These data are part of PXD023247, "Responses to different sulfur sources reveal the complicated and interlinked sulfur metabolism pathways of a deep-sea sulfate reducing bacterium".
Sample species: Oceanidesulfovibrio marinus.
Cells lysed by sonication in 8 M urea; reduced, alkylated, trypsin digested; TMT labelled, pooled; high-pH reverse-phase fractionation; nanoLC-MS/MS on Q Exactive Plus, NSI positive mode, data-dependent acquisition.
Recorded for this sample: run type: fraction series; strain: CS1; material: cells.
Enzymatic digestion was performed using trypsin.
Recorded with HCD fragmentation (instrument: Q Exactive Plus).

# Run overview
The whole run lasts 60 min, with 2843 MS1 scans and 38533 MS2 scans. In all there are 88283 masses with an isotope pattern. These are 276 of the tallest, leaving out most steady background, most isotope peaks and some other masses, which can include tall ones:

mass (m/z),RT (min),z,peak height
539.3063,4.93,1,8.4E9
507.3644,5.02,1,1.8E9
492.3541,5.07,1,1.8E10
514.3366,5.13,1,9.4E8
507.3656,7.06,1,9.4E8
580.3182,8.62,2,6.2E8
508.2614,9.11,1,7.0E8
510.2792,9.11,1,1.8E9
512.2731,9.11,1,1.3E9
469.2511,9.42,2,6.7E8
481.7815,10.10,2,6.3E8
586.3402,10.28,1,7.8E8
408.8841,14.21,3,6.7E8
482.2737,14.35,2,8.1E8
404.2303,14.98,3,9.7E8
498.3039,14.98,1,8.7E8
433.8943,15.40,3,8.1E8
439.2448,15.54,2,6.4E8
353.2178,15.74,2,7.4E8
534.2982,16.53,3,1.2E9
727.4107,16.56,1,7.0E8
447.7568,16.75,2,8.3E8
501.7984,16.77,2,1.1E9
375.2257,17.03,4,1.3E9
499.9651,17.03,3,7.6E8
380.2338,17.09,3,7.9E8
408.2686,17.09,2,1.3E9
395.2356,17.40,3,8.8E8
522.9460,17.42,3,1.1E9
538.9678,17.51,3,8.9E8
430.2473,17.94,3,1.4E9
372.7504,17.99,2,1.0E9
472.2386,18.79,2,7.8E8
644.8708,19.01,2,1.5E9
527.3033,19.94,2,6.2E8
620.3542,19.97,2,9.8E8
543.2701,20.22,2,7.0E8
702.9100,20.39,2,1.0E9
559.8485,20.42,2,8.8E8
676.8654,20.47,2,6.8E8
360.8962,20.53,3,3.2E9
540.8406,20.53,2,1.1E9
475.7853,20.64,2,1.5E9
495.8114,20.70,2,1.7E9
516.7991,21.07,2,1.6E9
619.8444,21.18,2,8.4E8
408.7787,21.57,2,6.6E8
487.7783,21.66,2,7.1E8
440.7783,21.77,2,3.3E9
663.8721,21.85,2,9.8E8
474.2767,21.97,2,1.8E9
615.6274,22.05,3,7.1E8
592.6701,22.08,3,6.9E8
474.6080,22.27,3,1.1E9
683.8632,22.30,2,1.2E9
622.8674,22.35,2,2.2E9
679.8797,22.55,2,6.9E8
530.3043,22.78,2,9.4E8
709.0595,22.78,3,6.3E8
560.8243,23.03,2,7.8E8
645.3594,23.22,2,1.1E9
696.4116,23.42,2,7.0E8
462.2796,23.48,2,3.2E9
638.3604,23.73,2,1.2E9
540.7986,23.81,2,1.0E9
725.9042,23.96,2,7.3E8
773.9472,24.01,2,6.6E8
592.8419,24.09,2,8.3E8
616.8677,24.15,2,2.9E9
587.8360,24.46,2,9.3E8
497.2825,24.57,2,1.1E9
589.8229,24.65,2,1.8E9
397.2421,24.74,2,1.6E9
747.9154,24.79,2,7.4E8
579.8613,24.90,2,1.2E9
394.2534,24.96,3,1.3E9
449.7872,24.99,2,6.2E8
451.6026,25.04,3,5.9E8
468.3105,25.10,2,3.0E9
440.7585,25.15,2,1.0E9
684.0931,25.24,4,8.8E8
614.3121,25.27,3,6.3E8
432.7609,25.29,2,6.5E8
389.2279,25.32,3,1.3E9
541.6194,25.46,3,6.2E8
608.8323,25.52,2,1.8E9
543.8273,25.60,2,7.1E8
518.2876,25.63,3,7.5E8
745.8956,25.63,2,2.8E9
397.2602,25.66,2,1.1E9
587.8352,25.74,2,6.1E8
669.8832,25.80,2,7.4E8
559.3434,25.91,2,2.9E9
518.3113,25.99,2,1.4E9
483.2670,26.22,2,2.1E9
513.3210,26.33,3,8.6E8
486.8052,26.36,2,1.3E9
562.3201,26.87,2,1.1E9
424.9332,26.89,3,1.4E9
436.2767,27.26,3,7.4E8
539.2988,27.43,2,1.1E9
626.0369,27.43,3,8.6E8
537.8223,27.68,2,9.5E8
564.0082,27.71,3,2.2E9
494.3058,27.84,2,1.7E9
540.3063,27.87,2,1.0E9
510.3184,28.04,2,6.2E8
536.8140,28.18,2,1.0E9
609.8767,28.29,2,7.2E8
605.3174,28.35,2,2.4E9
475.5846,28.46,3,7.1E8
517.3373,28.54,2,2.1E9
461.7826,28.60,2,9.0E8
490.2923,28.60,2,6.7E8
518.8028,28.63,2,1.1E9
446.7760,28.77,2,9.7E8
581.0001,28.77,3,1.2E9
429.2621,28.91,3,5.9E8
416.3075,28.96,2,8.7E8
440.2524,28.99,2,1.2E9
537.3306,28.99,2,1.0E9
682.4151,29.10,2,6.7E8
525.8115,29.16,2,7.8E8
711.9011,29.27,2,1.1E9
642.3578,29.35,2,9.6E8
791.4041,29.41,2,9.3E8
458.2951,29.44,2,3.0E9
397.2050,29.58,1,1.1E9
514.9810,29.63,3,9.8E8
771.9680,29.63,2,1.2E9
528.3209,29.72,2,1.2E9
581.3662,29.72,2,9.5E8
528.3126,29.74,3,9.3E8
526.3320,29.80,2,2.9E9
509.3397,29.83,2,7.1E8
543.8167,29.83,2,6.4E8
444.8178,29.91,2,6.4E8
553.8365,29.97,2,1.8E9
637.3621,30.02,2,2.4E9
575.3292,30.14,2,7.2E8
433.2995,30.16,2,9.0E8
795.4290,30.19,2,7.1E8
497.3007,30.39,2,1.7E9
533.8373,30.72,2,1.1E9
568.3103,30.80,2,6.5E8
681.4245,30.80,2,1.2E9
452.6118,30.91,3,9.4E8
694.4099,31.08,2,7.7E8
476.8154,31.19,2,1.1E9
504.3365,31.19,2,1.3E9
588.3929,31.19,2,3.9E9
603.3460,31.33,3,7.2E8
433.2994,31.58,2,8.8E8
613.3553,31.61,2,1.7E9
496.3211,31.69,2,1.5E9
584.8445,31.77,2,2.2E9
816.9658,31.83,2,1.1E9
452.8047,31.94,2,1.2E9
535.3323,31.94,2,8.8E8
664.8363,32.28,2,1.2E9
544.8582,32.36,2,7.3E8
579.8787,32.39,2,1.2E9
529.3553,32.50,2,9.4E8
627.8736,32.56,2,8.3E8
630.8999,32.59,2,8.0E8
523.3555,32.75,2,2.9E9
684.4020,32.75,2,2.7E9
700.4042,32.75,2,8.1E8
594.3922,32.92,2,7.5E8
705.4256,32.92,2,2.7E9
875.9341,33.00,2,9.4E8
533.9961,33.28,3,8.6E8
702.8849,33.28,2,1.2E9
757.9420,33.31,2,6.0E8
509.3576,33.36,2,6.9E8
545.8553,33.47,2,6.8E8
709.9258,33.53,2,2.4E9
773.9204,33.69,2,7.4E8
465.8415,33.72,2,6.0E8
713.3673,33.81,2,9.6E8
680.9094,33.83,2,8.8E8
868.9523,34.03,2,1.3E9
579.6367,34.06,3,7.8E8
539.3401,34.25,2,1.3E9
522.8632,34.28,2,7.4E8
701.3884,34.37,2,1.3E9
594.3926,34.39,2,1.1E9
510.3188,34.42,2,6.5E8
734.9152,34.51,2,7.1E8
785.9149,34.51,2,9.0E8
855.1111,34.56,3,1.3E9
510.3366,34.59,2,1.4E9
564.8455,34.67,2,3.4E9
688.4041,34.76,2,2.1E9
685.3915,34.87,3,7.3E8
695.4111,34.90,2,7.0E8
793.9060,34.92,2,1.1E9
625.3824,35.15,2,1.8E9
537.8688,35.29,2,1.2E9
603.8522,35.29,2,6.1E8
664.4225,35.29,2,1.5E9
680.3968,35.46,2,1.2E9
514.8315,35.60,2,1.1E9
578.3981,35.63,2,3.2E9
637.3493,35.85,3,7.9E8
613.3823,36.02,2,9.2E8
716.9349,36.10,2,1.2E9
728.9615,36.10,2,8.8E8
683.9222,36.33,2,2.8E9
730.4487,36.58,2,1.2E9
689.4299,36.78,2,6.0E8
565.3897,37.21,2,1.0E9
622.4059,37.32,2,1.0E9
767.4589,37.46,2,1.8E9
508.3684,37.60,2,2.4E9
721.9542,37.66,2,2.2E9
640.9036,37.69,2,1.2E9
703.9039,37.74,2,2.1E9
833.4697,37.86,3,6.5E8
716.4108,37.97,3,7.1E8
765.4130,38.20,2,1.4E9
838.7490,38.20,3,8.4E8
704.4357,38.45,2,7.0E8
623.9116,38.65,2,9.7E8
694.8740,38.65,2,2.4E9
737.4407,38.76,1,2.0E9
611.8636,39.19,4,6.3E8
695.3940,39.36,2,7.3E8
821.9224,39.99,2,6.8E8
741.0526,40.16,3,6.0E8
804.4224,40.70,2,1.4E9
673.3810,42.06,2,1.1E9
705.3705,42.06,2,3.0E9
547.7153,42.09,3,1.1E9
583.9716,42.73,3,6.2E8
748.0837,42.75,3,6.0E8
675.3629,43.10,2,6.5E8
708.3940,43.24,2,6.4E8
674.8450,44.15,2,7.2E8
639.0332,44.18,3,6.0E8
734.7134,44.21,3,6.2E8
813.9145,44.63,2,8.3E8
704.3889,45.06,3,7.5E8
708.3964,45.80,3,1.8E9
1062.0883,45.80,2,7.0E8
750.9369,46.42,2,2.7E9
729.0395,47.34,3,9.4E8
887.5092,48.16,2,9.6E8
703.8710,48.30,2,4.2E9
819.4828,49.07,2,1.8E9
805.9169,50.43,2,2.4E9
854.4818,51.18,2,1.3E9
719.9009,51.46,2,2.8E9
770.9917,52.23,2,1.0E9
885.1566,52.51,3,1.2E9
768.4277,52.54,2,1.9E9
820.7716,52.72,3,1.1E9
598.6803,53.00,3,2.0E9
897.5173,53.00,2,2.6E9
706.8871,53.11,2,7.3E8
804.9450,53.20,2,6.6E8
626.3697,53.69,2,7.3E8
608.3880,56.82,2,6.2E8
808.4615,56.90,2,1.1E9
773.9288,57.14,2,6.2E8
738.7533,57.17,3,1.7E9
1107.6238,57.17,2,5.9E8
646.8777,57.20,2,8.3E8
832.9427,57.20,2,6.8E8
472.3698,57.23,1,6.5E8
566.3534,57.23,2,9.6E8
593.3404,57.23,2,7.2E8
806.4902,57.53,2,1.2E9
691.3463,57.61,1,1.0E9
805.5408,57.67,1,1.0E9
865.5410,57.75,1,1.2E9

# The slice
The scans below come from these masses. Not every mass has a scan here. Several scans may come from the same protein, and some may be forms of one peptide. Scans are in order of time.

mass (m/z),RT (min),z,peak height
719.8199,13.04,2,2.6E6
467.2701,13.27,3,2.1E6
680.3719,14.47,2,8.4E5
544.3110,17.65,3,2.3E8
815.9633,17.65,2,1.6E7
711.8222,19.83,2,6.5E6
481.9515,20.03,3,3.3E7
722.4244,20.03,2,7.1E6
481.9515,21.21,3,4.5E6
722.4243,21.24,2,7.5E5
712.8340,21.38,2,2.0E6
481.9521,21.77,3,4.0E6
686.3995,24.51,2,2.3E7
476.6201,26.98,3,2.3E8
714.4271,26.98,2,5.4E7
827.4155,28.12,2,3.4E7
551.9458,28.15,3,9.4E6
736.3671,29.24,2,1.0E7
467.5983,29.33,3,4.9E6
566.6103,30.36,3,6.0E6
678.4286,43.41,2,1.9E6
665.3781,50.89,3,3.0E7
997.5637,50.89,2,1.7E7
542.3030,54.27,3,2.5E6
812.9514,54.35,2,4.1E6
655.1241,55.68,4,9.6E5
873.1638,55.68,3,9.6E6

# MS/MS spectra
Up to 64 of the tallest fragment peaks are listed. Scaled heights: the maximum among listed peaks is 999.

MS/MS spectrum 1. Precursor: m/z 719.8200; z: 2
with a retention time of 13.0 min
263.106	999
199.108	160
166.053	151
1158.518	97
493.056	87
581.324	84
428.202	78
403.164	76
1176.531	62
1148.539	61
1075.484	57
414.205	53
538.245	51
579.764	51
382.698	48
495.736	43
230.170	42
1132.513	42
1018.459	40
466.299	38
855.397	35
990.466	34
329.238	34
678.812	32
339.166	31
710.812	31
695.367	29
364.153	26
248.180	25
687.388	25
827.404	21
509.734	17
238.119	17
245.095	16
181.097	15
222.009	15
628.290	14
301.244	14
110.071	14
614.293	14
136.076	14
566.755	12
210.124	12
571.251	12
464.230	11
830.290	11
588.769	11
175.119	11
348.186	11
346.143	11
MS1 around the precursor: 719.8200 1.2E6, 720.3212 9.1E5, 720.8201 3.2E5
Proposed sequence: [TMT6plex]-VHDNC[Carbamidomethyl]YGTPM[Oxidation]
Conf.: 99%
Alternatives: none
What each peak is:
| m/z | ion |
|---|---|
| 110.07 | immonium H |
| 136.08 | immonium Y |
| 166.05 | y1 |
| 199.11 | y2-CH4SO |
| 230.17 | intact tag |
| 245.10 | y2-H2O |
| 263.11 | y2 |
| 301.24 | a1 |
| 329.24 | b1 |
| 346.14 | y3-H2O |
| 364.15 | y3 |
| 403.16 | y4-H2O |
| 428.20 | b5^2+ |
| 466.30 | b2 |
| 509.73 | b6^2+ |
| 538.25 | b7^2+ |
| 579.76 | b8-H2O^2+ |
| 581.32 | b3 |
| 588.77 | b8^2+ |
| 628.29 | b9-H2O^2+ |
| 695.37 | b4 |
| 710.81 | parent-H2O^2+ |
| 827.40 | a5 |
| 855.40 | b5 |
| 990.47 | a6 |
| 1018.46 | b6 |
| 1075.48 | b7 |
| 1148.54 | a8 |
| 1158.52 | b8-H2O |
| 1176.53 | b8 |

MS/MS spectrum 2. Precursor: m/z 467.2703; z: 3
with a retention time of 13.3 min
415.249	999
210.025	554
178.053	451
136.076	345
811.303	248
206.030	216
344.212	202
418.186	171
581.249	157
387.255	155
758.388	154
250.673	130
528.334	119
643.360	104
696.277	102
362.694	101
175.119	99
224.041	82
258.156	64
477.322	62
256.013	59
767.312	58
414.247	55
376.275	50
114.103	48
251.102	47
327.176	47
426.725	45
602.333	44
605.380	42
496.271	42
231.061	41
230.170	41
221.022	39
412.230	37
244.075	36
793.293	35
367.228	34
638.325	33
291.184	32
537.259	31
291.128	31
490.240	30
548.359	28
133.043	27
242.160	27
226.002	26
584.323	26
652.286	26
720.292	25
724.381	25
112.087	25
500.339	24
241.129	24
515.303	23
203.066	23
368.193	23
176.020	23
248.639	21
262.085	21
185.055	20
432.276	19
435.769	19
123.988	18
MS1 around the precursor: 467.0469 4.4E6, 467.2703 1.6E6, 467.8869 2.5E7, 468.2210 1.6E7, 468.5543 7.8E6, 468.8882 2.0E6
Proposed sequence: [TMT6plex]-HEIDAGATK[TMT6plex]
Conf.: 90%
Alternatives: none
What each peak is:
| m/z | ion |
|---|---|
| 230.17 | intact tag |
| 248.64 | b2^2+ |
| 362.69 | b4^2+ |
| 367.23 | b1 |
| 376.28 | y1 |
| 426.73 | b6^2+ |
| 477.32 | y2 |
| 496.27 | b2 |
| 548.36 | y3 |
| 605.38 | y4 |
| 724.38 | b4 |

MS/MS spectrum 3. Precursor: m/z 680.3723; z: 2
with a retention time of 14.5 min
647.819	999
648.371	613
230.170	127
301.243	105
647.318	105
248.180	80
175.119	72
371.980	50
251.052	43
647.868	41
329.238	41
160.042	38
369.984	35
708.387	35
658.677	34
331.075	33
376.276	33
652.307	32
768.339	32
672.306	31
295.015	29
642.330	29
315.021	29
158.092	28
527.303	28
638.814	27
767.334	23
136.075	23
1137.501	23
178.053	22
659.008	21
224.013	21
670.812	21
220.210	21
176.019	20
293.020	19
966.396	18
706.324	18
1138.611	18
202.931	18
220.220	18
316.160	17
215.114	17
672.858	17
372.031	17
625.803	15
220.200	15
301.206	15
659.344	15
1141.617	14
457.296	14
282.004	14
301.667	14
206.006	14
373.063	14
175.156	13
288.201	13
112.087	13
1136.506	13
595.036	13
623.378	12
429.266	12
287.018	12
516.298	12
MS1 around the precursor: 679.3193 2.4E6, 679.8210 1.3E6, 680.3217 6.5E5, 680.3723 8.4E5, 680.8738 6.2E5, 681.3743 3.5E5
Proposed sequence: [TMT6plex]-AGASGYM[Oxidation]TK[TMT6plex]
Conf.: 90%
Alternatives: none
What each peak is:
| m/z | ion |
|---|---|
| 136.08 | immonium Y |
| 230.17 | intact tag |
| 301.21 | b1 |
| 376.28 | y1 |
| 429.27 | b3 |
| 516.30 | b4 |
| 648.37 | parent-CH4SO^2+ |

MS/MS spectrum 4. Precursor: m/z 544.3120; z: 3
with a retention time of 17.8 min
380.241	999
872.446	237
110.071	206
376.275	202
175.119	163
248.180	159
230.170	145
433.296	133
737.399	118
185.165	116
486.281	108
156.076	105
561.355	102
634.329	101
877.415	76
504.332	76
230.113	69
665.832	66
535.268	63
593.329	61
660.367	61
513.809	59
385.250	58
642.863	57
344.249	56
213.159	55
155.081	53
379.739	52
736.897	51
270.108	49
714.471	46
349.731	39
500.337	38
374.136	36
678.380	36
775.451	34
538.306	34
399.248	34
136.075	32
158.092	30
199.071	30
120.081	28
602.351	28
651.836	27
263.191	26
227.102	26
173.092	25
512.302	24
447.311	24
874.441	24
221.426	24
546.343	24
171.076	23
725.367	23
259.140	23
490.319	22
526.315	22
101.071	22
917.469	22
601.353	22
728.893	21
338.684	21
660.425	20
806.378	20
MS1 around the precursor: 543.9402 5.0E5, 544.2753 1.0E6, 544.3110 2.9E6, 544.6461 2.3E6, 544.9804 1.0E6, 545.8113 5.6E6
Proposed sequence: [TMT6plex]-GK[TMT6plex]DPDDVVATR
Conf.: 98%
Alternatives: none
What each peak is:
| m/z | ion |
|---|---|
| 158.09 | y1-NH3 |
| 175.12 | y1 |
| 230.17 | intact tag |
| 259.14 | y2-NH3 |
| 380.24 | b3^2+ |
| 486.28 | b5^2+ |
| 538.31 | parent-H2O^3+ |
| 593.33 | b7^2+ |
| 642.86 | b8^2+ |
| 660.37 | y6 |
| 678.38 | b9^2+ |
| 872.45 | y8 |

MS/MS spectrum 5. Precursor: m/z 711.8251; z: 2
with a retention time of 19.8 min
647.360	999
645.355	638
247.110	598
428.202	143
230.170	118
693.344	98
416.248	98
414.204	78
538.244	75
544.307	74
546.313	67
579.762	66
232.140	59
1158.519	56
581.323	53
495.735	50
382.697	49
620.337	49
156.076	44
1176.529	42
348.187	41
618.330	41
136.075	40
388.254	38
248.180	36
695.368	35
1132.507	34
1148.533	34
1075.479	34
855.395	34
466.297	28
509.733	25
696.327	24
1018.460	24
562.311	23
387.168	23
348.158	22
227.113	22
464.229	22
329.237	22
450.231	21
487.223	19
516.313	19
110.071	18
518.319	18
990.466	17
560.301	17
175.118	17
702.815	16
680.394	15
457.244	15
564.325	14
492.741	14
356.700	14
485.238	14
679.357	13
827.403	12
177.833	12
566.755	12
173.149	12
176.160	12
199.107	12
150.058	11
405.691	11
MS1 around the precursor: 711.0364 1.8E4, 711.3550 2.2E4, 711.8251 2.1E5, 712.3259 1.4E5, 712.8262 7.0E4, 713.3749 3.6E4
Relative to scan 1, the neutral mass is about 15.99 Da lighter. The peaks in common include that scan's b4, b5, b5^2+, b6, b6^2+, b7, b7^2+ and b8. Shifted by that mass: scan 1's y1 to 150.06, y2 to 247.11, y3 to 348.16.
Proposed sequence: [TMT6plex]-VHDNC[Carbamidomethyl]YGTPM
Conf.: 99%
Alternatives: none
What each peak is:
| m/z | ion |
|---|---|
| 110.07 | immonium H |
| 136.08 | immonium Y |
| 150.06 | y1 |
| 230.17 | intact tag |
| 247.11 | y2 |
| 329.24 | b1 |
| 348.16 | y3 |
| 387.17 | y4-H2O |
| 428.20 | b5^2+ |
| 466.30 | b2 |
| 509.73 | b6^2+ |
| 538.24 | b7^2+ |
| 579.76 | b8-H2O^2+ |
| 581.32 | b3 |
| 695.37 | b4 |
| 702.82 | parent-H2O^2+ |
| 827.40 | a5 |
| 855.40 | b5 |
| 990.47 | a6 |
| 1018.46 | b6 |
| 1075.48 | b7 |
| 1148.53 | a8 |
| 1158.52 | b8-H2O |
| 1176.53 | b8 |

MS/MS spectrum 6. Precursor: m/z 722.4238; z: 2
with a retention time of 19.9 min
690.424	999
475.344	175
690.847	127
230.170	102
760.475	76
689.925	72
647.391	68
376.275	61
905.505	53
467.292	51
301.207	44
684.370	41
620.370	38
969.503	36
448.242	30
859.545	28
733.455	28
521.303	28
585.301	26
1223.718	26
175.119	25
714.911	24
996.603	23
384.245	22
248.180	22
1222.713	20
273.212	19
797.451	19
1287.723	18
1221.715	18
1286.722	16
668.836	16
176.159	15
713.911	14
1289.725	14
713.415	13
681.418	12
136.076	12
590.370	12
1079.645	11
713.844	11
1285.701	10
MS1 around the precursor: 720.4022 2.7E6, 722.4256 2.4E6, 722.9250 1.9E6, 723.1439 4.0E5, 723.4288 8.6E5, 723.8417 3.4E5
Proposed sequence: [TMT6plex]-AM[Oxidation]HVIGDVK[TMT6plex]
Conf.: 99%
Alternatives: none
What each peak is:
| m/z | ion |
|---|---|
| 230.17 | intact tag |
| 273.21 | a1 |
| 301.21 | b1 |
| 376.28 | y1 |
| 384.25 | b2-CH4SO |
| 448.24 | b2 |
| 475.34 | y2 |
| 521.30 | b3-CH4SO |
| 585.30 | b3 |
| 590.37 | y3 |
| 620.37 | b4-CH4SO |
| 647.39 | y4 |
| 684.37 | b4 |
| 690.42 | parent-CH4SO^2+ |
| 713.42 | parent-H2O^2+ |
| 713.91 | parent-NH3^2+ |
| 733.46 | b5-CH4SO |
| 760.48 | y5 |
| 797.45 | b5 |
| 859.55 | y6 |
| 905.51 | b7-CH4SO |
| 969.50 | b7 |
| 996.60 | y7 |
| 1079.65 | y8-CH4SO |

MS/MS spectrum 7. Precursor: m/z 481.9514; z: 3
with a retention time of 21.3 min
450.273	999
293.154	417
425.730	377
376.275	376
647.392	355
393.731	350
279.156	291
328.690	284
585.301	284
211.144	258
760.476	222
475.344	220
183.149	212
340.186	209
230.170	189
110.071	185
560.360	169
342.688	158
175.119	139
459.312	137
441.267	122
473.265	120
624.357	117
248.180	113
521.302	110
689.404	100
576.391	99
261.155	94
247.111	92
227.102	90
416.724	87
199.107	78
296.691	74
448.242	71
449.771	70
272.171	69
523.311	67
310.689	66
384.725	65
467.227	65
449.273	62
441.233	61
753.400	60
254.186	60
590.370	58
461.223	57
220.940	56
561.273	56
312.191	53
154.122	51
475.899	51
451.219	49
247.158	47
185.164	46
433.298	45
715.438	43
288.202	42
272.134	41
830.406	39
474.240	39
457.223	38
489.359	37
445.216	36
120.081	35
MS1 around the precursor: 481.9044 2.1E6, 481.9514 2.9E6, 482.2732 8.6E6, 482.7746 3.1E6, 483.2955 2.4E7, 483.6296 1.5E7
The same neutral mass as scan 6, at another charge. The peaks in common include that scan's b2, b3, y1, y2, y3, y4 and y5.
Proposed sequence: [TMT6plex]-AM[Oxidation]HVIGDVK[TMT6plex]
Conf.: 99%
Alternatives: none
What each peak is:
| m/z | ion |
|---|---|
| 110.07 | immonium H |
| 230.17 | intact tag |
| 293.15 | b3^2+ |
| 342.69 | b4^2+ |
| 376.28 | y1 |
| 448.24 | b2 |
| 475.34 | y2 |
| 521.30 | b3-CH4SO |
| 585.30 | b3 |
| 590.37 | y3 |
| 647.39 | y4 |
| 760.48 | y5 |

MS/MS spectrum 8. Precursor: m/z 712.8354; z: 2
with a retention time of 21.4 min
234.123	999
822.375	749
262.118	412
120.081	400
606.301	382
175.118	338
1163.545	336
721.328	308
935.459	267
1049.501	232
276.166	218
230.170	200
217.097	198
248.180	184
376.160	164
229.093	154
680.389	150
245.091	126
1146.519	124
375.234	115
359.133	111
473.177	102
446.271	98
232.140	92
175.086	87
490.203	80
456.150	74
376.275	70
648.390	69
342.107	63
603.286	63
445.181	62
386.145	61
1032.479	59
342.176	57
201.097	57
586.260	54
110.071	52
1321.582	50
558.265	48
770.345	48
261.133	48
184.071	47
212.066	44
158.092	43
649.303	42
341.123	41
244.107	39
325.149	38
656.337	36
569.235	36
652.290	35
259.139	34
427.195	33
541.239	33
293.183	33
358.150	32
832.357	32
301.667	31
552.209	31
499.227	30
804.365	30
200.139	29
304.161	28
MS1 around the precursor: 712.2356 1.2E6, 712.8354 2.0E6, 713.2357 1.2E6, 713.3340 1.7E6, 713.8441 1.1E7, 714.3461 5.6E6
Proposed sequence: NFNNLTDC[Carbamidomethyl]AVTR
Conf.: 99%
Alternatives: none
What each peak is:
| m/z | ion |
|---|---|
| 120.08 | immonium F |
| 158.09 | y1-NH3 |
| 175.12 | y1 |
| 201.10 | int. NN-CO |
| 229.09 | int. NN |
| 234.12 | a2 |
| 244.11 | b2-H2O |
| 245.09 | b2-NH3 |
| 259.14 | y2-NH3 |
| 262.12 | b2 |
| 276.17 | y2 |
| 342.18 | int. NNL |
| 358.15 | b3-H2O |
| 359.13 | b3-NH3 |
| 375.23 | y3 |
| 376.16 | b3 |
| 446.27 | y4 |
| 473.18 | b4-NH3 |
| 490.20 | b4 |
| 586.26 | b5-NH3 |
| 603.29 | b5 |
| 606.30 | y5 |
| 721.33 | y6 |
| 804.37 | y7-H2O |
| 822.38 | y7 |
| 935.46 | y8 |
| 1032.48 | y9-NH3 |
| 1049.50 | y9 |
| 1146.52 | y10-NH3 |
| 1163.55 | y10 |

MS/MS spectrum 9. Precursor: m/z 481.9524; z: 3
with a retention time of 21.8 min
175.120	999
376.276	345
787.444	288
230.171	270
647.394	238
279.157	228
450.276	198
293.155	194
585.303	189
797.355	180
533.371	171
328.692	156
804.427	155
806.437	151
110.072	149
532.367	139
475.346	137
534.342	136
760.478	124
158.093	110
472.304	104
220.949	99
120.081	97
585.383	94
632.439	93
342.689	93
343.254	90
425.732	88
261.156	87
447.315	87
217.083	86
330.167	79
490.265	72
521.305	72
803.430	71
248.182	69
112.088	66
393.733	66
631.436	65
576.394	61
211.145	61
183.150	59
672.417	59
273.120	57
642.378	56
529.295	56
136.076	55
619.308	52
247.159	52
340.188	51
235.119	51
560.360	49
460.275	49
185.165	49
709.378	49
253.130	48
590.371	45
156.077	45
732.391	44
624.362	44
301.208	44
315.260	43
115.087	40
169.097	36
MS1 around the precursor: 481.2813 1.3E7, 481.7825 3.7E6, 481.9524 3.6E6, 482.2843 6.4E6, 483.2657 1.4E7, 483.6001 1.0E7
The same neutral mass as scan 6, at another charge, but 2 min later. Recurring here: scan 6's b1, b3, y1, y2, y3, y4 and y5.
Proposed sequence: [TMT6plex]-AM[Oxidation]HVIGDVK[TMT6plex]
Conf.: 99%
Alternatives: none
What each peak is:
| m/z | ion |
|---|---|
| 110.07 | immonium H |
| 230.17 | intact tag |
| 293.16 | b3^2+ |
| 301.21 | b1 |
| 342.69 | b4^2+ |
| 376.28 | y1 |
| 475.35 | y2 |
| 521.31 | b3-CH4SO |
| 585.30 | b3 |
| 590.37 | y3 |
| 647.39 | y4 |
| 760.48 | y5 |

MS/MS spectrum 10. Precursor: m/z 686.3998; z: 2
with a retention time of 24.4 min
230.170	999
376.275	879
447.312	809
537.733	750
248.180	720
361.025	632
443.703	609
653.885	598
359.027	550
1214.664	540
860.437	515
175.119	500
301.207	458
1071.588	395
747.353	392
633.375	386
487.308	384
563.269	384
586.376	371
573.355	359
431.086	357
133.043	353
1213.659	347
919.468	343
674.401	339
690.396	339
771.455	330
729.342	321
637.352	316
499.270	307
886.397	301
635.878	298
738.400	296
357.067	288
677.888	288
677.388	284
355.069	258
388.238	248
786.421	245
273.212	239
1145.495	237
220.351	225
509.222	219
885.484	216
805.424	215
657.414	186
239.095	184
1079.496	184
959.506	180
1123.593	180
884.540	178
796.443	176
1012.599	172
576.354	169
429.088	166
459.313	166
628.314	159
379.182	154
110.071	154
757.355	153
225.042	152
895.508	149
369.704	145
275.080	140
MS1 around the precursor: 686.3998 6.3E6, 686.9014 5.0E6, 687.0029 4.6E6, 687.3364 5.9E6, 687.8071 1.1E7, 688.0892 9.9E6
Proposed sequence: [TMT6plex]-ASVVANLQQGR
Conf.: 99%
Alternatives: none
What each peak is:
| m/z | ion |
|---|---|
| 175.12 | y1 |
| 230.17 | intact tag |
| 273.21 | a1 |
| 301.21 | b1 |
| 388.24 | b2 |
| 459.31 | a3 |
| 487.31 | b3 |
| 586.38 | b4 |
| 657.41 | b5 |
| 677.39 | parent-H2O^2+ |
| 677.89 | parent-NH3^2+ |
| 771.46 | b6 |
| 786.42 | y7 |
| 884.54 | b7 |
| 885.48 | y8 |
| 1012.60 | b8 |
| 1071.59 | y10 |

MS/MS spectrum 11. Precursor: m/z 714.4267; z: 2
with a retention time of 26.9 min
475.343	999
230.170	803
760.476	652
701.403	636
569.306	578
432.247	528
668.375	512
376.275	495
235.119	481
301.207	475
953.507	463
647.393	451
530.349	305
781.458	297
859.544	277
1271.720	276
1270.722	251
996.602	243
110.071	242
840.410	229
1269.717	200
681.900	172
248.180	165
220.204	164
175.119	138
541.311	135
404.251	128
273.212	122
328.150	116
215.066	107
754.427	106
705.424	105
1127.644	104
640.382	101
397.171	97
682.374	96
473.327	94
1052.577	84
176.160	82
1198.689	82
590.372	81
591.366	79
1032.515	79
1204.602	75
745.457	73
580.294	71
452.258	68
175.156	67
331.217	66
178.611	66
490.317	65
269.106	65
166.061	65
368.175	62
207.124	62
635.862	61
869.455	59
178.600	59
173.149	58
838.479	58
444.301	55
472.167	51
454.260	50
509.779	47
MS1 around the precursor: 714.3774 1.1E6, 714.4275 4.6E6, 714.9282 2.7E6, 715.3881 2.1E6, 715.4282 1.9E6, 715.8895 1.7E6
Compared with scan 7, the neutral mass is about 15.99 Da lighter. Shared peaks include scan 7's y1, y2, y3, y4 and y5. Shifted by that mass: scan 7's b2 to 432.25, b3 to 569.31.
Proposed sequence: [TMT6plex]-AMHVIGDVK[TMT6plex]
Conf.: 99%
Alternatives: none
What each peak is:
| m/z | ion |
|---|---|
| 110.07 | immonium H |
| 230.17 | intact tag |
| 269.11 | int. MH |
| 273.21 | a1 |
| 301.21 | b1 |
| 368.18 | int. MHV |
| 376.28 | y1 |
| 404.25 | a2 |
| 432.25 | b2 |
| 475.34 | y2 |
| 541.31 | a3 |
| 569.31 | b3 |
| 590.37 | y3 |
| 640.38 | a4 |
| 647.39 | y4 |
| 668.38 | b4 |
| 705.42 | parent-H2O^2+ |
| 760.48 | y5 |
| 781.46 | b5 |
| 838.48 | b6 |
| 859.54 | y6 |
| 953.51 | b7 |
| 996.60 | y7 |
| 1052.58 | b8 |
| 1127.64 | y8 |
Probable co-eluting peptide: [TMT6plex]-TIAADPHTAYDYTNK[TMT6plex], 3+, precursor 713.71. Ions: b2 444.30, y2 490.32, y3 591.37, b5 701.40, y4 754.43, y5 869.46, y6 1032.52, y8 1204.60

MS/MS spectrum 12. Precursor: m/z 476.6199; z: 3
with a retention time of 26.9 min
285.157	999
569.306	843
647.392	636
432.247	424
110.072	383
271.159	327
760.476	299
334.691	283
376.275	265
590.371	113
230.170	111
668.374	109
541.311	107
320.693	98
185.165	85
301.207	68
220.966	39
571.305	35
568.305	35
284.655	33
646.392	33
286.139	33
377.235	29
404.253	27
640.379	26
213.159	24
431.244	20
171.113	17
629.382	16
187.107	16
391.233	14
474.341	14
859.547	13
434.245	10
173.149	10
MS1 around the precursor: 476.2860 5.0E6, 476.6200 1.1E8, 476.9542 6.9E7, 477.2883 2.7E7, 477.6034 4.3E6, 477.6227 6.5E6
The same neutral mass as scan 11, in a different charge state and at about the same time. Recurring here: scan 11's b2, b3, b4, y1, y3, y4, y5 and y6.
Proposed sequence: [TMT6plex]-AMHVIGDVK[TMT6plex]
Conf.: 99%
Alternatives: none
What each peak is:
| m/z | ion |
|---|---|
| 110.07 | immonium H |
| 171.11 | int. IG |
| 185.17 | int. VI-CO |
| 213.16 | int. VI |
| 230.17 | intact tag |
| 285.16 | b3^2+ |
| 286.14 | int. IGD |
| 301.21 | b1 |
| 334.69 | b4^2+ |
| 376.28 | y1 |
| 391.23 | b5^2+ |
| 404.25 | a2 |
| 432.25 | b2 |
| 541.31 | a3 |
| 569.31 | b3 |
| 590.37 | y3 |
| 629.38 | y4-H2O |
| 640.38 | a4 |
| 647.39 | y4 |
| 668.37 | b4 |
| 760.48 | y5 |
| 859.55 | y6 |

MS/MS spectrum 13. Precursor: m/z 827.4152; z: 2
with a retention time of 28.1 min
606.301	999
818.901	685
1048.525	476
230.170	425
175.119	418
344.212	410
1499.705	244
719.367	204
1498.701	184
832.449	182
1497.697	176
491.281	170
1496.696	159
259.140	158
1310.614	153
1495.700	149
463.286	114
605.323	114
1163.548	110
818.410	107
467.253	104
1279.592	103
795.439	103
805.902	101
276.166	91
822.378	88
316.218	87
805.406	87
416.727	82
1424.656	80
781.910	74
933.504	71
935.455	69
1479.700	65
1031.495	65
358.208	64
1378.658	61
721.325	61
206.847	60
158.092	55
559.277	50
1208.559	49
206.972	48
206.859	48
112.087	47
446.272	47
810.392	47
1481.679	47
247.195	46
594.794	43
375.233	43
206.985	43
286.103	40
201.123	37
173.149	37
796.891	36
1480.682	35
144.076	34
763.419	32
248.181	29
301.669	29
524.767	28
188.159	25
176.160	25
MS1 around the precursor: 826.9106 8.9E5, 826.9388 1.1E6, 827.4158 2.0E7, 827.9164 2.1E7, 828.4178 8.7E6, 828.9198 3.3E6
Relative to scan 8, the neutral mass is about 229.16 Da heavier. Shared peaks include that scan's y2, y3, y4, y5, y6, y7, y8 and y10. Shifted by that mass: that scan's b2 to 491.28, b3 to 605.32, b4 to 719.37, b5 to 832.45.
Proposed sequence: [TMT6plex]-NFNNLTDC[Carbamidomethyl]AVTR
Conf.: 99%
Alternatives: none
What each peak is:
| m/z | ion |
|---|---|
| 112.09 | immonium R-NH3 |
| 158.09 | y1-NH3 |
| 175.12 | y1 |
| 201.12 | int. VT |
| 230.17 | intact tag |
| 259.14 | y2-NH3 |
| 276.17 | y2 |
| 316.22 | a1 |
| 344.21 | b1 |
| 358.21 | y3-NH3 |
| 375.23 | y3 |
| 446.27 | y4 |
| 463.29 | a2 |
| 491.28 | b2 |
| 605.32 | b3 |
| 606.30 | y5 |
| 719.37 | b4 |
| 721.33 | y6 |
| 818.41 | parent-H2O^2+ |
| 818.90 | parent-NH3^2+ |
| 822.38 | y7 |
| 832.45 | b5 |
| 933.50 | b6 |
| 935.46 | y8 |
| 1031.50 | b7-NH3 |
| 1048.53 | b7 |
| 1163.55 | y10 |
| 1208.56 | b8 |
| 1279.59 | b9 |
| 1310.61 | y11 |
| 1378.66 | b10 |
| 1479.70 | b11 |

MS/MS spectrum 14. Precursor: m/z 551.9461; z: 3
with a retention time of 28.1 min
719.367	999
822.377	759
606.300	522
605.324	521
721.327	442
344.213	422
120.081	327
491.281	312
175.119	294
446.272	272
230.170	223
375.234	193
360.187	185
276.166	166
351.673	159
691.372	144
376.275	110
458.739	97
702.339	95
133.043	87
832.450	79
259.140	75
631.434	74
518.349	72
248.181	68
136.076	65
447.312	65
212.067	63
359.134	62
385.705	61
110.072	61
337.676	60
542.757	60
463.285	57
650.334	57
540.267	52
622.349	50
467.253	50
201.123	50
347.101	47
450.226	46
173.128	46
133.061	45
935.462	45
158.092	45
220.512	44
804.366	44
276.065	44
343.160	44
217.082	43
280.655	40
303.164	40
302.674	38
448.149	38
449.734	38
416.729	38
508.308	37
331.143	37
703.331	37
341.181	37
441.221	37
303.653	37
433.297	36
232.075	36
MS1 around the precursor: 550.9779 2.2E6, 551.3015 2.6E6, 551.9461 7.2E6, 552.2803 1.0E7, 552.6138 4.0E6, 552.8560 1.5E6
The same neutral mass as scan 13, at another charge and at about the same time. The peaks in common include that scan's y1, y2, y3, y4, y5, y6, y7 and y8.
Proposed sequence: [TMT6plex]-NFNNLTDC[Carbamidomethyl]AVTR
Conf.: 99%
Alternatives: none
What each peak is:
| m/z | ion |
|---|---|
| 120.08 | immonium F |
| 133.04 | immonium C(cam) |
| 158.09 | y1-NH3 |
| 173.13 | int. VT-CO |
| 175.12 | y1 |
| 201.12 | int. VT |
| 217.08 | int. TD |
| 230.17 | intact tag |
| 232.08 | int. C[Carbamidomethyl]A |
| 259.14 | y2-NH3 |
| 276.07 | int. DC[Carbamidomethyl] |
| 276.17 | y2 |
| 303.65 | y5^2+ |
| 331.14 | int. C[Carbamidomethyl]AV |
| 344.21 | b1 |
| 347.10 | int. DC[Carbamidomethyl]A |
| 375.23 | y3 |
| 446.27 | y4 |
| 448.15 | int. TDC[Carbamidomethyl]A |
| 463.29 | a2 |
| 491.28 | b2 |
| 605.32 | b3 |
| 606.30 | y5 |
| 691.37 | a4 |
| 702.34 | b4-NH3 |
| 719.37 | b4 |
| 721.33 | y6 |
| 804.37 | y7-H2O |
| 822.38 | y7 |
| 832.45 | b5 |
| 935.46 | y8 |

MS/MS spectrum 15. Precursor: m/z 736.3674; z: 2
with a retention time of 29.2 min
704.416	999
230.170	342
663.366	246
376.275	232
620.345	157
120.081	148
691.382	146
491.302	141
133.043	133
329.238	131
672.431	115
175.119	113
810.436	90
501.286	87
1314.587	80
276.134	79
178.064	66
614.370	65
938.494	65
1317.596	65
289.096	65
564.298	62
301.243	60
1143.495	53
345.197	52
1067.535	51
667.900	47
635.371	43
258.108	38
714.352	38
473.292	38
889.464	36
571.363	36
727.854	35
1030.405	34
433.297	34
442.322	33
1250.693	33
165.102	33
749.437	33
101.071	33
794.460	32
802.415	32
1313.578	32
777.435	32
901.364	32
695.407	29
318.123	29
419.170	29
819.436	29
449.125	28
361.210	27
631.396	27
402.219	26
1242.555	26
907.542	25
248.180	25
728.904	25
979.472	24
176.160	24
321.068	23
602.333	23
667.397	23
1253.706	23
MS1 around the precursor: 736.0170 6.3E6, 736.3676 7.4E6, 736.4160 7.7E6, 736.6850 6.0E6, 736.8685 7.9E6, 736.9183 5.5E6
Proposed sequence: [TMT6plex]-VIESC[Carbamidomethyl]AFTC[Carbamidomethyl]R
Conf.: 99%
Alternatives: none
What each peak is:
| m/z | ion |
|---|---|
| 120.08 | immonium F |
| 133.04 | immonium C(cam) |
| 175.12 | y1 |
| 230.17 | intact tag |
| 301.24 | a1 |
| 318.12 | y2-NH3 |
| 329.24 | b1 |
| 419.17 | y3-NH3 |
| 442.32 | b2 |
| 571.36 | b3 |
| 727.85 | parent-NH3^2+ |
| 889.46 | b6 |
| 901.36 | y7 |
| 1030.41 | y8 |
| 1143.50 | y9 |
Probable co-eluting peptide: [TMT6plex]-YNGVFQEC[Carbamidomethyl]C[Carbamidomethyl]QAEDK[TMT6plex], 3+, precursor 736.02. Ions: y1 376.28, y2 491.30, b3 564.30, y3 620.35, b4 663.37, y4 691.38, b5 810.44, y5 819.44, b6 938.49, y6 979.47, b7 1067.54

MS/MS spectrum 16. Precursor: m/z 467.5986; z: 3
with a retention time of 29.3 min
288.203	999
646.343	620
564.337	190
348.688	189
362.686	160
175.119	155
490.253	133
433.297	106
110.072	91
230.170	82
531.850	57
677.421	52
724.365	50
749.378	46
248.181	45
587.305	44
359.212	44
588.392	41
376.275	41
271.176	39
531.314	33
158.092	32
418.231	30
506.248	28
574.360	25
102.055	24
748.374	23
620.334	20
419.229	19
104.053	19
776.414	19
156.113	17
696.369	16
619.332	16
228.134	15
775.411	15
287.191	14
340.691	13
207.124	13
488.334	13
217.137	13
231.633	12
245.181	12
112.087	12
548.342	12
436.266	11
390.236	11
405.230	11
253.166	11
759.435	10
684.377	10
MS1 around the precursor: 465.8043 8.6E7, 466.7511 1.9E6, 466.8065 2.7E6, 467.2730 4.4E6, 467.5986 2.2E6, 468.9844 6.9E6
Proposed sequence: [TMT6plex]-EMPHIMGK[TMT6plex]
Conf.: 99%
Alternatives: none
What each peak is:
| m/z | ion |
|---|---|
| 102.06 | immonium E |
| 104.05 | immonium M |
| 110.07 | immonium H |
| 230.17 | intact tag |
| 359.21 | b1 |
| 362.69 | b4^2+ |
| 376.28 | y1 |
| 419.23 | b5^2+ |
| 433.30 | y2 |
| 490.25 | b2 |
| 564.34 | y3 |
| 587.31 | b3 |
| 677.42 | y4 |
| 696.37 | a4 |
| 724.37 | b4 |

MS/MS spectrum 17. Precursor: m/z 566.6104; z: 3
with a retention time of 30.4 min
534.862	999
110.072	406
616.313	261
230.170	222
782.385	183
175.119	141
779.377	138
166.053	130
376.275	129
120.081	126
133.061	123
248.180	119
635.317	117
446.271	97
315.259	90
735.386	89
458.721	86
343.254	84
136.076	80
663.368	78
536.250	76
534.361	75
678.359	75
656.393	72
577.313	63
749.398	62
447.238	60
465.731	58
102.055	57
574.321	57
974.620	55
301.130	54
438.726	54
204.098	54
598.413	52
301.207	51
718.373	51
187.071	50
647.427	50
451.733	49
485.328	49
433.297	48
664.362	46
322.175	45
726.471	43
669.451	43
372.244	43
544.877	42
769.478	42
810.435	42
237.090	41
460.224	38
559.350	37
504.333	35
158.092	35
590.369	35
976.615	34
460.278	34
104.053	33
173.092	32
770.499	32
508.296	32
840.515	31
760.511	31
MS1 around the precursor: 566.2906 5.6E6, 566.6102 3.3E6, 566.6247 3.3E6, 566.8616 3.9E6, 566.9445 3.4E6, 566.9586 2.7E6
Proposed sequence: [TMT6plex]-DGVDYHFVTMER
Conf.: 99%
Alternatives: none
What each peak is:
| m/z | ion |
|---|---|
| 102.06 | immonium E |
| 104.05 | immonium M |
| 110.07 | immonium H |
| 120.08 | immonium F |
| 136.08 | immonium Y |
| 158.09 | y1-NH3 |
| 175.12 | y1 |
| 230.17 | intact tag |
| 458.72 | b6^2+ |
| 460.22 | y7^2+ |
| 536.25 | y4 |
| 616.31 | b4 |
| 635.32 | y5 |
| 779.38 | b5 |
| 782.39 | y6 |
Probable co-eluting peptide: [TMT6plex]-MVNSGTEATMSALR, 3+, precursor 566.29. Ions: y4 446.27, b2 460.28, b3 574.32, y5 577.31, y6 678.36, b5 718.37, y7 749.40

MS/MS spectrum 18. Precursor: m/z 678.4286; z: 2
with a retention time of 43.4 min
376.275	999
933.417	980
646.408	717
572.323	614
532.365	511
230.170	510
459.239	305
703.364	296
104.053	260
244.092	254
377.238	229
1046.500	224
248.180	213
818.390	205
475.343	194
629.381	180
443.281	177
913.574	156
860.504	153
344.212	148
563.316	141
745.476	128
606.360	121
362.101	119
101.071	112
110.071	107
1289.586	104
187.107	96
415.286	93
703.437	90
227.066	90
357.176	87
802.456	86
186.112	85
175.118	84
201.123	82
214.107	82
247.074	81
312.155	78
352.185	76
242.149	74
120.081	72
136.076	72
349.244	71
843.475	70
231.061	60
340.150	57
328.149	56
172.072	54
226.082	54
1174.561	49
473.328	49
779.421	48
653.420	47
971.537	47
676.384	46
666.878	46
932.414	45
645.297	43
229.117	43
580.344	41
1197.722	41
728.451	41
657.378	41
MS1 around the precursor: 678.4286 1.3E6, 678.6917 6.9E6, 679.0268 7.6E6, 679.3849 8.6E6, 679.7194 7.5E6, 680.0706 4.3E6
Proposed sequence: [TMT6plex]-NVPLPMVK[TMT6plex]
Conf.: 70%
Alternatives: another sequence or form, probability 30%
What each peak is:
| m/z | ion |
|---|---|
| 104.05 | immonium M |
| 230.17 | intact tag |
| 344.21 | b1 |
| 376.28 | y1 |
| 415.29 | a2 |
| 443.28 | b2 |
| 475.34 | y2 |
| 653.42 | b4 |
| 703.44 | y4 |
| 913.57 | y6 |
Probable co-eluting peptide: [TMT6plex]-GGDIMDDLQDVNGVK[TMT6plex], 3+, precursor 678.69. Ions: b3 459.24, y3 532.37, b4 572.32, y4 646.41, b5 703.36, y5 745.48, b6 818.39, y6 860.50, b7 933.42, b8 1046.50, b9 1174.56, b10 1289.59

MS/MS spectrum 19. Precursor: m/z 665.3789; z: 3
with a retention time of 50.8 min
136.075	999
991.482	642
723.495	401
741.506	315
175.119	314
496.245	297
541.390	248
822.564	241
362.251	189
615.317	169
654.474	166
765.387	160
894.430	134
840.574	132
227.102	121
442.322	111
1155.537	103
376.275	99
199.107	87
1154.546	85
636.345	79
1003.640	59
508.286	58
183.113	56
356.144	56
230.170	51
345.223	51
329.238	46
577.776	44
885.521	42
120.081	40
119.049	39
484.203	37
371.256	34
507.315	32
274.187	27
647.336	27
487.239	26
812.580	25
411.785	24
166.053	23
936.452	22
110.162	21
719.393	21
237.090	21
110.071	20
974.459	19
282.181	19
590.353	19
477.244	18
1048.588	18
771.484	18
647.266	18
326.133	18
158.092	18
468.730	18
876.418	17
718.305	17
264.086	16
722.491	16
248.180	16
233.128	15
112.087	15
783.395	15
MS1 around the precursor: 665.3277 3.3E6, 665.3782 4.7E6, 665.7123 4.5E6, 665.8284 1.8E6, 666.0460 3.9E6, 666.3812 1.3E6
Proposed sequence: [TMT6plex]-VLVLSVYPEEQYAVR
Conf.: 99%
Alternatives: none
What each peak is:
| m/z | ion |
|---|---|
| 112.09 | immonium R-NH3 |
| 136.08 | immonium Y |
| 158.09 | y1-NH3 |
| 175.12 | y1 |
| 199.11 | int. PE-CO |
| 227.10 | int. PE |
| 230.17 | intact tag |
| 274.19 | y2 |
| 329.24 | b1 |
| 345.22 | y3 |
| 356.14 | int. PEE |
| 442.32 | b2 |
| 484.20 | int. PEEQ |
| 487.24 | y8-H2O^2+ |
| 496.25 | y8^2+ |
| 508.29 | y4 |
| 541.39 | b3 |
| 577.78 | y9^2+ |
| 636.35 | y5 |
| 647.27 | int. PEEQY |
| 654.47 | b4 |
| 718.31 | int. PEEQYA |
| 723.50 | b5-H2O |
| 741.51 | b5 |
| 765.39 | y6 |
| 812.58 | a6 |
| 822.56 | b6-H2O |
| 840.57 | b6 |
| 876.42 | y7-H2O |
| 894.43 | y7 |
| 974.46 | y8-NH3 |
| 991.48 | y8 |
| 1003.64 | b7 |
| 1154.55 | y9 |

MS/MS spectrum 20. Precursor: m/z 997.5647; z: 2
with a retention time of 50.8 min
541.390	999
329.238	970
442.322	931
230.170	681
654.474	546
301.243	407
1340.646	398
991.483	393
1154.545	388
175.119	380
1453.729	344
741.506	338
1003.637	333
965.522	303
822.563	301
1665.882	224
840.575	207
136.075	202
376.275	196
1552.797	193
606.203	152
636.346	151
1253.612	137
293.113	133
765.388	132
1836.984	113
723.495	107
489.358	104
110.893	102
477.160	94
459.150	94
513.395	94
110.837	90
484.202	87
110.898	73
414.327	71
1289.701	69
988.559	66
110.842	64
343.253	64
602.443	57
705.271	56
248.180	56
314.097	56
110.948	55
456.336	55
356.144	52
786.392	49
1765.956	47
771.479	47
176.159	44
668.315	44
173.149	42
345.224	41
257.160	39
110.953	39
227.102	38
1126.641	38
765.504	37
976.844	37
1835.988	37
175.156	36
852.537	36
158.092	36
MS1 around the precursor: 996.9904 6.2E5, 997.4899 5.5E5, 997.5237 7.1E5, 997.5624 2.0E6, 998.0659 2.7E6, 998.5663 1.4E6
The same neutral mass as scan 19, at another charge and at about the same time. Shared peaks include scan 19's b6, b7, y1, y3, y5, y6, y8 and y9.
Proposed sequence: [TMT6plex]-VLVLSVYPEEQYAVR
Conf.: 99%
Alternatives: none
What each peak is:
| m/z | ion |
|---|---|
| 136.08 | immonium Y |
| 158.09 | y1-NH3 |
| 175.12 | y1 |
| 227.10 | int. PE |
| 230.17 | intact tag |
| 257.16 | y2-NH3 |
| 301.24 | a1 |
| 329.24 | b1 |
| 345.22 | y3 |
| 356.14 | int. PEE |
| 414.33 | a2 |
| 442.32 | b2 |
| 484.20 | int. PEEQ |
| 513.40 | a3 |
| 541.39 | b3 |
| 636.35 | y5 |
| 654.47 | b4 |
| 723.50 | b5-H2O |
| 741.51 | b5 |
| 765.39 | y6 |
| 822.56 | b6-H2O |
| 840.58 | b6 |
| 988.56 | parent-H2O^2+ |
| 991.48 | y8 |
| 1003.64 | b7 |
| 1154.55 | y9 |
| 1253.61 | y10 |
| 1340.65 | y11 |
| 1453.73 | y12 |
| 1552.80 | y13 |
| 1665.88 | y14 |

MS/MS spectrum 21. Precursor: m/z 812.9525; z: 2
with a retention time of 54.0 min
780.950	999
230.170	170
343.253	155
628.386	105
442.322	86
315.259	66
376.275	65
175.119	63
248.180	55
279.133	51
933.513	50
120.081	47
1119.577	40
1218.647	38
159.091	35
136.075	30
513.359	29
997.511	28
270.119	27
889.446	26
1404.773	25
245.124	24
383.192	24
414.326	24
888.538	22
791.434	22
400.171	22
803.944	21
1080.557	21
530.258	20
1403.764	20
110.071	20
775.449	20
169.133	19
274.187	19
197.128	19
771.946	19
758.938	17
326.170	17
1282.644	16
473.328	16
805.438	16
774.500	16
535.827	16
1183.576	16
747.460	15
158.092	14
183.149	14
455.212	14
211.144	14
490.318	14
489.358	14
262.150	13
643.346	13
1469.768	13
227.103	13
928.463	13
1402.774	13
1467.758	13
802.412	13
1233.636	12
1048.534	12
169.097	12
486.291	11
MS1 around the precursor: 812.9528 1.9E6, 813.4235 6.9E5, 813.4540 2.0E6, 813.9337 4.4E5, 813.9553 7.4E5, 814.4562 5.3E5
Proposed sequence: [TMT6plex]-LVADFLTVAGM[Oxidation]SR
Conf.: 99%
Alternatives: none
What each peak is:
| m/z | ion |
|---|---|
| 120.08 | immonium F |
| 158.09 | y1-NH3 |
| 175.12 | y1 |
| 230.17 | intact tag |
| 245.12 | y2-NH3 |
| 262.15 | y2 |
| 315.26 | a1 |
| 343.25 | b1 |
| 414.33 | a2 |
| 442.32 | b2 |
| 513.36 | b3 |
| 628.39 | b4 |
| 747.46 | a5 |
| 775.45 | b5 |
| 780.95 | parent-CH4SO^2+ |
| 803.94 | parent-H2O^2+ |
| 888.54 | b6 |
| 933.51 | y9-CH4SO |
| 997.51 | y9 |
| 1048.53 | y10-CH4SO |
| 1119.58 | y11-CH4SO |
| 1183.58 | y11 |
| 1218.65 | y12-CH4SO |
| 1282.64 | y12 |

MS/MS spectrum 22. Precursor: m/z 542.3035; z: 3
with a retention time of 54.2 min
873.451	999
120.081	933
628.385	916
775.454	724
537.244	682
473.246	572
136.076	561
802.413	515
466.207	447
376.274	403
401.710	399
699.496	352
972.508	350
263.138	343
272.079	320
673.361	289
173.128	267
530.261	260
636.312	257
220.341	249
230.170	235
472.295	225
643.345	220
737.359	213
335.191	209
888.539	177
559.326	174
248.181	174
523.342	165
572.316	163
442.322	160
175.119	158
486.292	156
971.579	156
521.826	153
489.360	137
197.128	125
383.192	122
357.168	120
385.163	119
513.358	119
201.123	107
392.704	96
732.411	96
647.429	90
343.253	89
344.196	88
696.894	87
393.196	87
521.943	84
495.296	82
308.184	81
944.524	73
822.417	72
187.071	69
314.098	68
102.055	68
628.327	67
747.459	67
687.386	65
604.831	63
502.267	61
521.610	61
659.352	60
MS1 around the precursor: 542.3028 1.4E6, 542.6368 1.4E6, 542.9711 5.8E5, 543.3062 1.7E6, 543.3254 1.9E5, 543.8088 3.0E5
Same neutral mass as scan 21, at another charge and at about the same time. Recurring here: that scan's b1, b2, b3, b4, b5, b6 and y1.
Proposed sequence: [TMT6plex]-LVADFLTVAGM[Oxidation]SR
Conf.: 99%
Alternatives: none
What each peak is:
| m/z | ion |
|---|---|
| 120.08 | immonium F |
| 175.12 | y1 |
| 230.17 | intact tag |
| 343.25 | b1 |
| 442.32 | b2 |
| 466.21 | y4 |
| 473.25 | y5-CH4SO |
| 513.36 | b3 |
| 537.24 | y5 |
| 572.32 | y6-CH4SO |
| 628.39 | b4 |
| 636.31 | y6 |
| 673.36 | y7-CH4SO |
| 737.36 | y7 |
| 747.46 | a5 |
| 775.45 | b5 |
| 888.54 | b6 |
| 971.58 | b7-H2O |

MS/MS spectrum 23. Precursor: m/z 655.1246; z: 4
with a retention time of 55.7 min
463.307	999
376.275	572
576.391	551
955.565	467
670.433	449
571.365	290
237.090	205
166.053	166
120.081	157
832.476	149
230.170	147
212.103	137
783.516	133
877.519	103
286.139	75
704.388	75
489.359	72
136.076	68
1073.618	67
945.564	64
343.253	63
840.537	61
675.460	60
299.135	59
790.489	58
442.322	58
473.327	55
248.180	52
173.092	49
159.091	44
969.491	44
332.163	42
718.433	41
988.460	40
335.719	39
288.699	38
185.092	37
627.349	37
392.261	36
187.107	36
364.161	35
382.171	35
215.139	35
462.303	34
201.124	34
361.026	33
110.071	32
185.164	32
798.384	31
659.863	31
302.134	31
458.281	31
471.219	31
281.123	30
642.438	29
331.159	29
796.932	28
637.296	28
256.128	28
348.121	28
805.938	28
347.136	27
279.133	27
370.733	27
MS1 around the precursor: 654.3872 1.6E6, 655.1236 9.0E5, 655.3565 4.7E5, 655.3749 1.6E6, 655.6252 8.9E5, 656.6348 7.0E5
Proposed sequence: [TMT6plex]-IVEVLGDPNSTATTISDVISK[TMT6plex]
Conf.: 99%
Alternatives: none
What each peak is:
| m/z | ion |
|---|---|
| 173.09 | int. TA |
| 201.12 | int. IS |
| 212.10 | int. PN |
| 215.14 | int. TI |
| 230.17 | intact tag |
| 281.12 | int. PNS-H2O |
| 286.14 | int. LGD |
| 288.70 | y3^2+ |
| 299.14 | int. PNS |
| 302.13 | int. SDV |
| 343.25 | b1 |
| 376.28 | y1 |
| 442.32 | b2 |
| 463.31 | y2 |
| 471.22 | int. PNSTA |
| 571.37 | b3 |
| 576.39 | y3 |
| 642.44 | a4 |
| 670.43 | b4 |
| 675.46 | y4 |
| 783.52 | b5 |
| 790.49 | y5 |
| 840.54 | b6 |
| 877.52 | y6 |
| 955.57 | b7 |

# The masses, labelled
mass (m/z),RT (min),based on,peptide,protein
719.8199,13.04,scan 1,[TMT6plex]-VHDNC[Carbamidomethyl]YGTPM[Oxidation],gmk
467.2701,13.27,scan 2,[TMT6plex]-HEIDAGATK[TMT6plex],HDOD domain-containing protein (A0ABX6NGG7)
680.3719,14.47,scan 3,[TMT6plex]-AGASGYM[Oxidation]TK[TMT6plex],DNA-binding response regulator (A0A6P1ZFU8)
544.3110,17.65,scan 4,[TMT6plex]-GK[TMT6plex]DPDDVVATR,gmk
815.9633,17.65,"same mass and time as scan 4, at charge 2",[TMT6plex]-GK[TMT6plex]DPDDVVATR,gmk
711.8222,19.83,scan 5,[TMT6plex]-VHDNC[Carbamidomethyl]YGTPM,gmk
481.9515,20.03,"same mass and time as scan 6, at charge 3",[TMT6plex]-AM[Oxidation]HVIGDVK[TMT6plex],prs
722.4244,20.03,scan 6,[TMT6plex]-AM[Oxidation]HVIGDVK[TMT6plex],prs
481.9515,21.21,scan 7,[TMT6plex]-AM[Oxidation]HVIGDVK[TMT6plex],prs
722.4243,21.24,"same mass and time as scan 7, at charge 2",[TMT6plex]-AM[Oxidation]HVIGDVK[TMT6plex],prs
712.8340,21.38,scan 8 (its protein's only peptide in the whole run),NFNNLTDC[Carbamidomethyl]AVTR,Gfo/Idh/MocA family oxidoreductase (A0ABX6NBW3) (rests on one peptide)
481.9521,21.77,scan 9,[TMT6plex]-AM[Oxidation]HVIGDVK[TMT6plex],prs
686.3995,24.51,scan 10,[TMT6plex]-ASVVANLQQGR,gmk
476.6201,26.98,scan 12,[TMT6plex]-AMHVIGDVK[TMT6plex],prs
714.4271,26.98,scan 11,[TMT6plex]-AMHVIGDVK[TMT6plex],prs
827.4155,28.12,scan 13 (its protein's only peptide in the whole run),[TMT6plex]-NFNNLTDC[Carbamidomethyl]AVTR,Gfo/Idh/MocA family oxidoreductase (A0ABX6NBW3) (rests on one peptide)
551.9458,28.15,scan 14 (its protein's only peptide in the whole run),[TMT6plex]-NFNNLTDC[Carbamidomethyl]AVTR,Gfo/Idh/MocA family oxidoreductase (A0ABX6NBW3) (rests on one peptide)
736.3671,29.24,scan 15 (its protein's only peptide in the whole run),[TMT6plex]-VIESC[Carbamidomethyl]AFTC[Carbamidomethyl]R,aat (rests on one peptide)
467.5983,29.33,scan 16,[TMT6plex]-EMPHIMGK[TMT6plex],HDOD domain-containing protein (A0ABX6NGG7)
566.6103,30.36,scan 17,[TMT6plex]-DGVDYHFVTMER,gmk
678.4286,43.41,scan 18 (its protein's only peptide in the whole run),[TMT6plex]-NVPLPMVK[TMT6plex] (uncertain),"VWA domain-containing protein (A0ABX6NKI0), if the peptide is right (rests on one peptide)"
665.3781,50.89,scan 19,[TMT6plex]-VLVLSVYPEEQYAVR,DNA-binding response regulator (A0A6P1ZFU8)
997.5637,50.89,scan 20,[TMT6plex]-VLVLSVYPEEQYAVR,DNA-binding response regulator (A0A6P1ZFU8)
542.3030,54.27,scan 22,[TMT6plex]-LVADFLTVAGM[Oxidation]SR,prs
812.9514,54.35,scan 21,[TMT6plex]-LVADFLTVAGM[Oxidation]SR,prs
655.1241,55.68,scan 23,[TMT6plex]-IVEVLGDPNSTATTISDVISK[TMT6plex],HDOD domain-containing protein (A0ABX6NGG7)
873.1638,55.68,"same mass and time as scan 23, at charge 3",[TMT6plex]-IVEVLGDPNSTATTISDVISK[TMT6plex],HDOD domain-containing protein (A0ABX6NGG7)

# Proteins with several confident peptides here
- Scans 1, 4, 5, 10 and 17: 4 peptides of Guanylate kinase (gmk, A0A6P1ZA89). These scans cover residues 51-62, 78-98 and 139-149 of its 207 residues.
- Scans 2, 16 and 23: 3 peptides of HDOD domain-containing protein (E8L03_10705, A0ABX6NGG7). These scans cover residues 118-126, 162-182 and 289-296 of its 423 residues.
- Scans 3, 19 and 20: 2 peptides of DNA-binding response regulator (DQK91_12820, A0A6P1ZFU8). These scans cover residues 78-92 and 96-104 of its 210 residues.
- Scans 6, 7, 9, 11, 12, 21 and 22: 2 peptides of Ribose-phosphate pyrophosphokinase (prs, A0A6P1ZM53). These scans cover residues 112-124 and 202-210 of its 312 residues.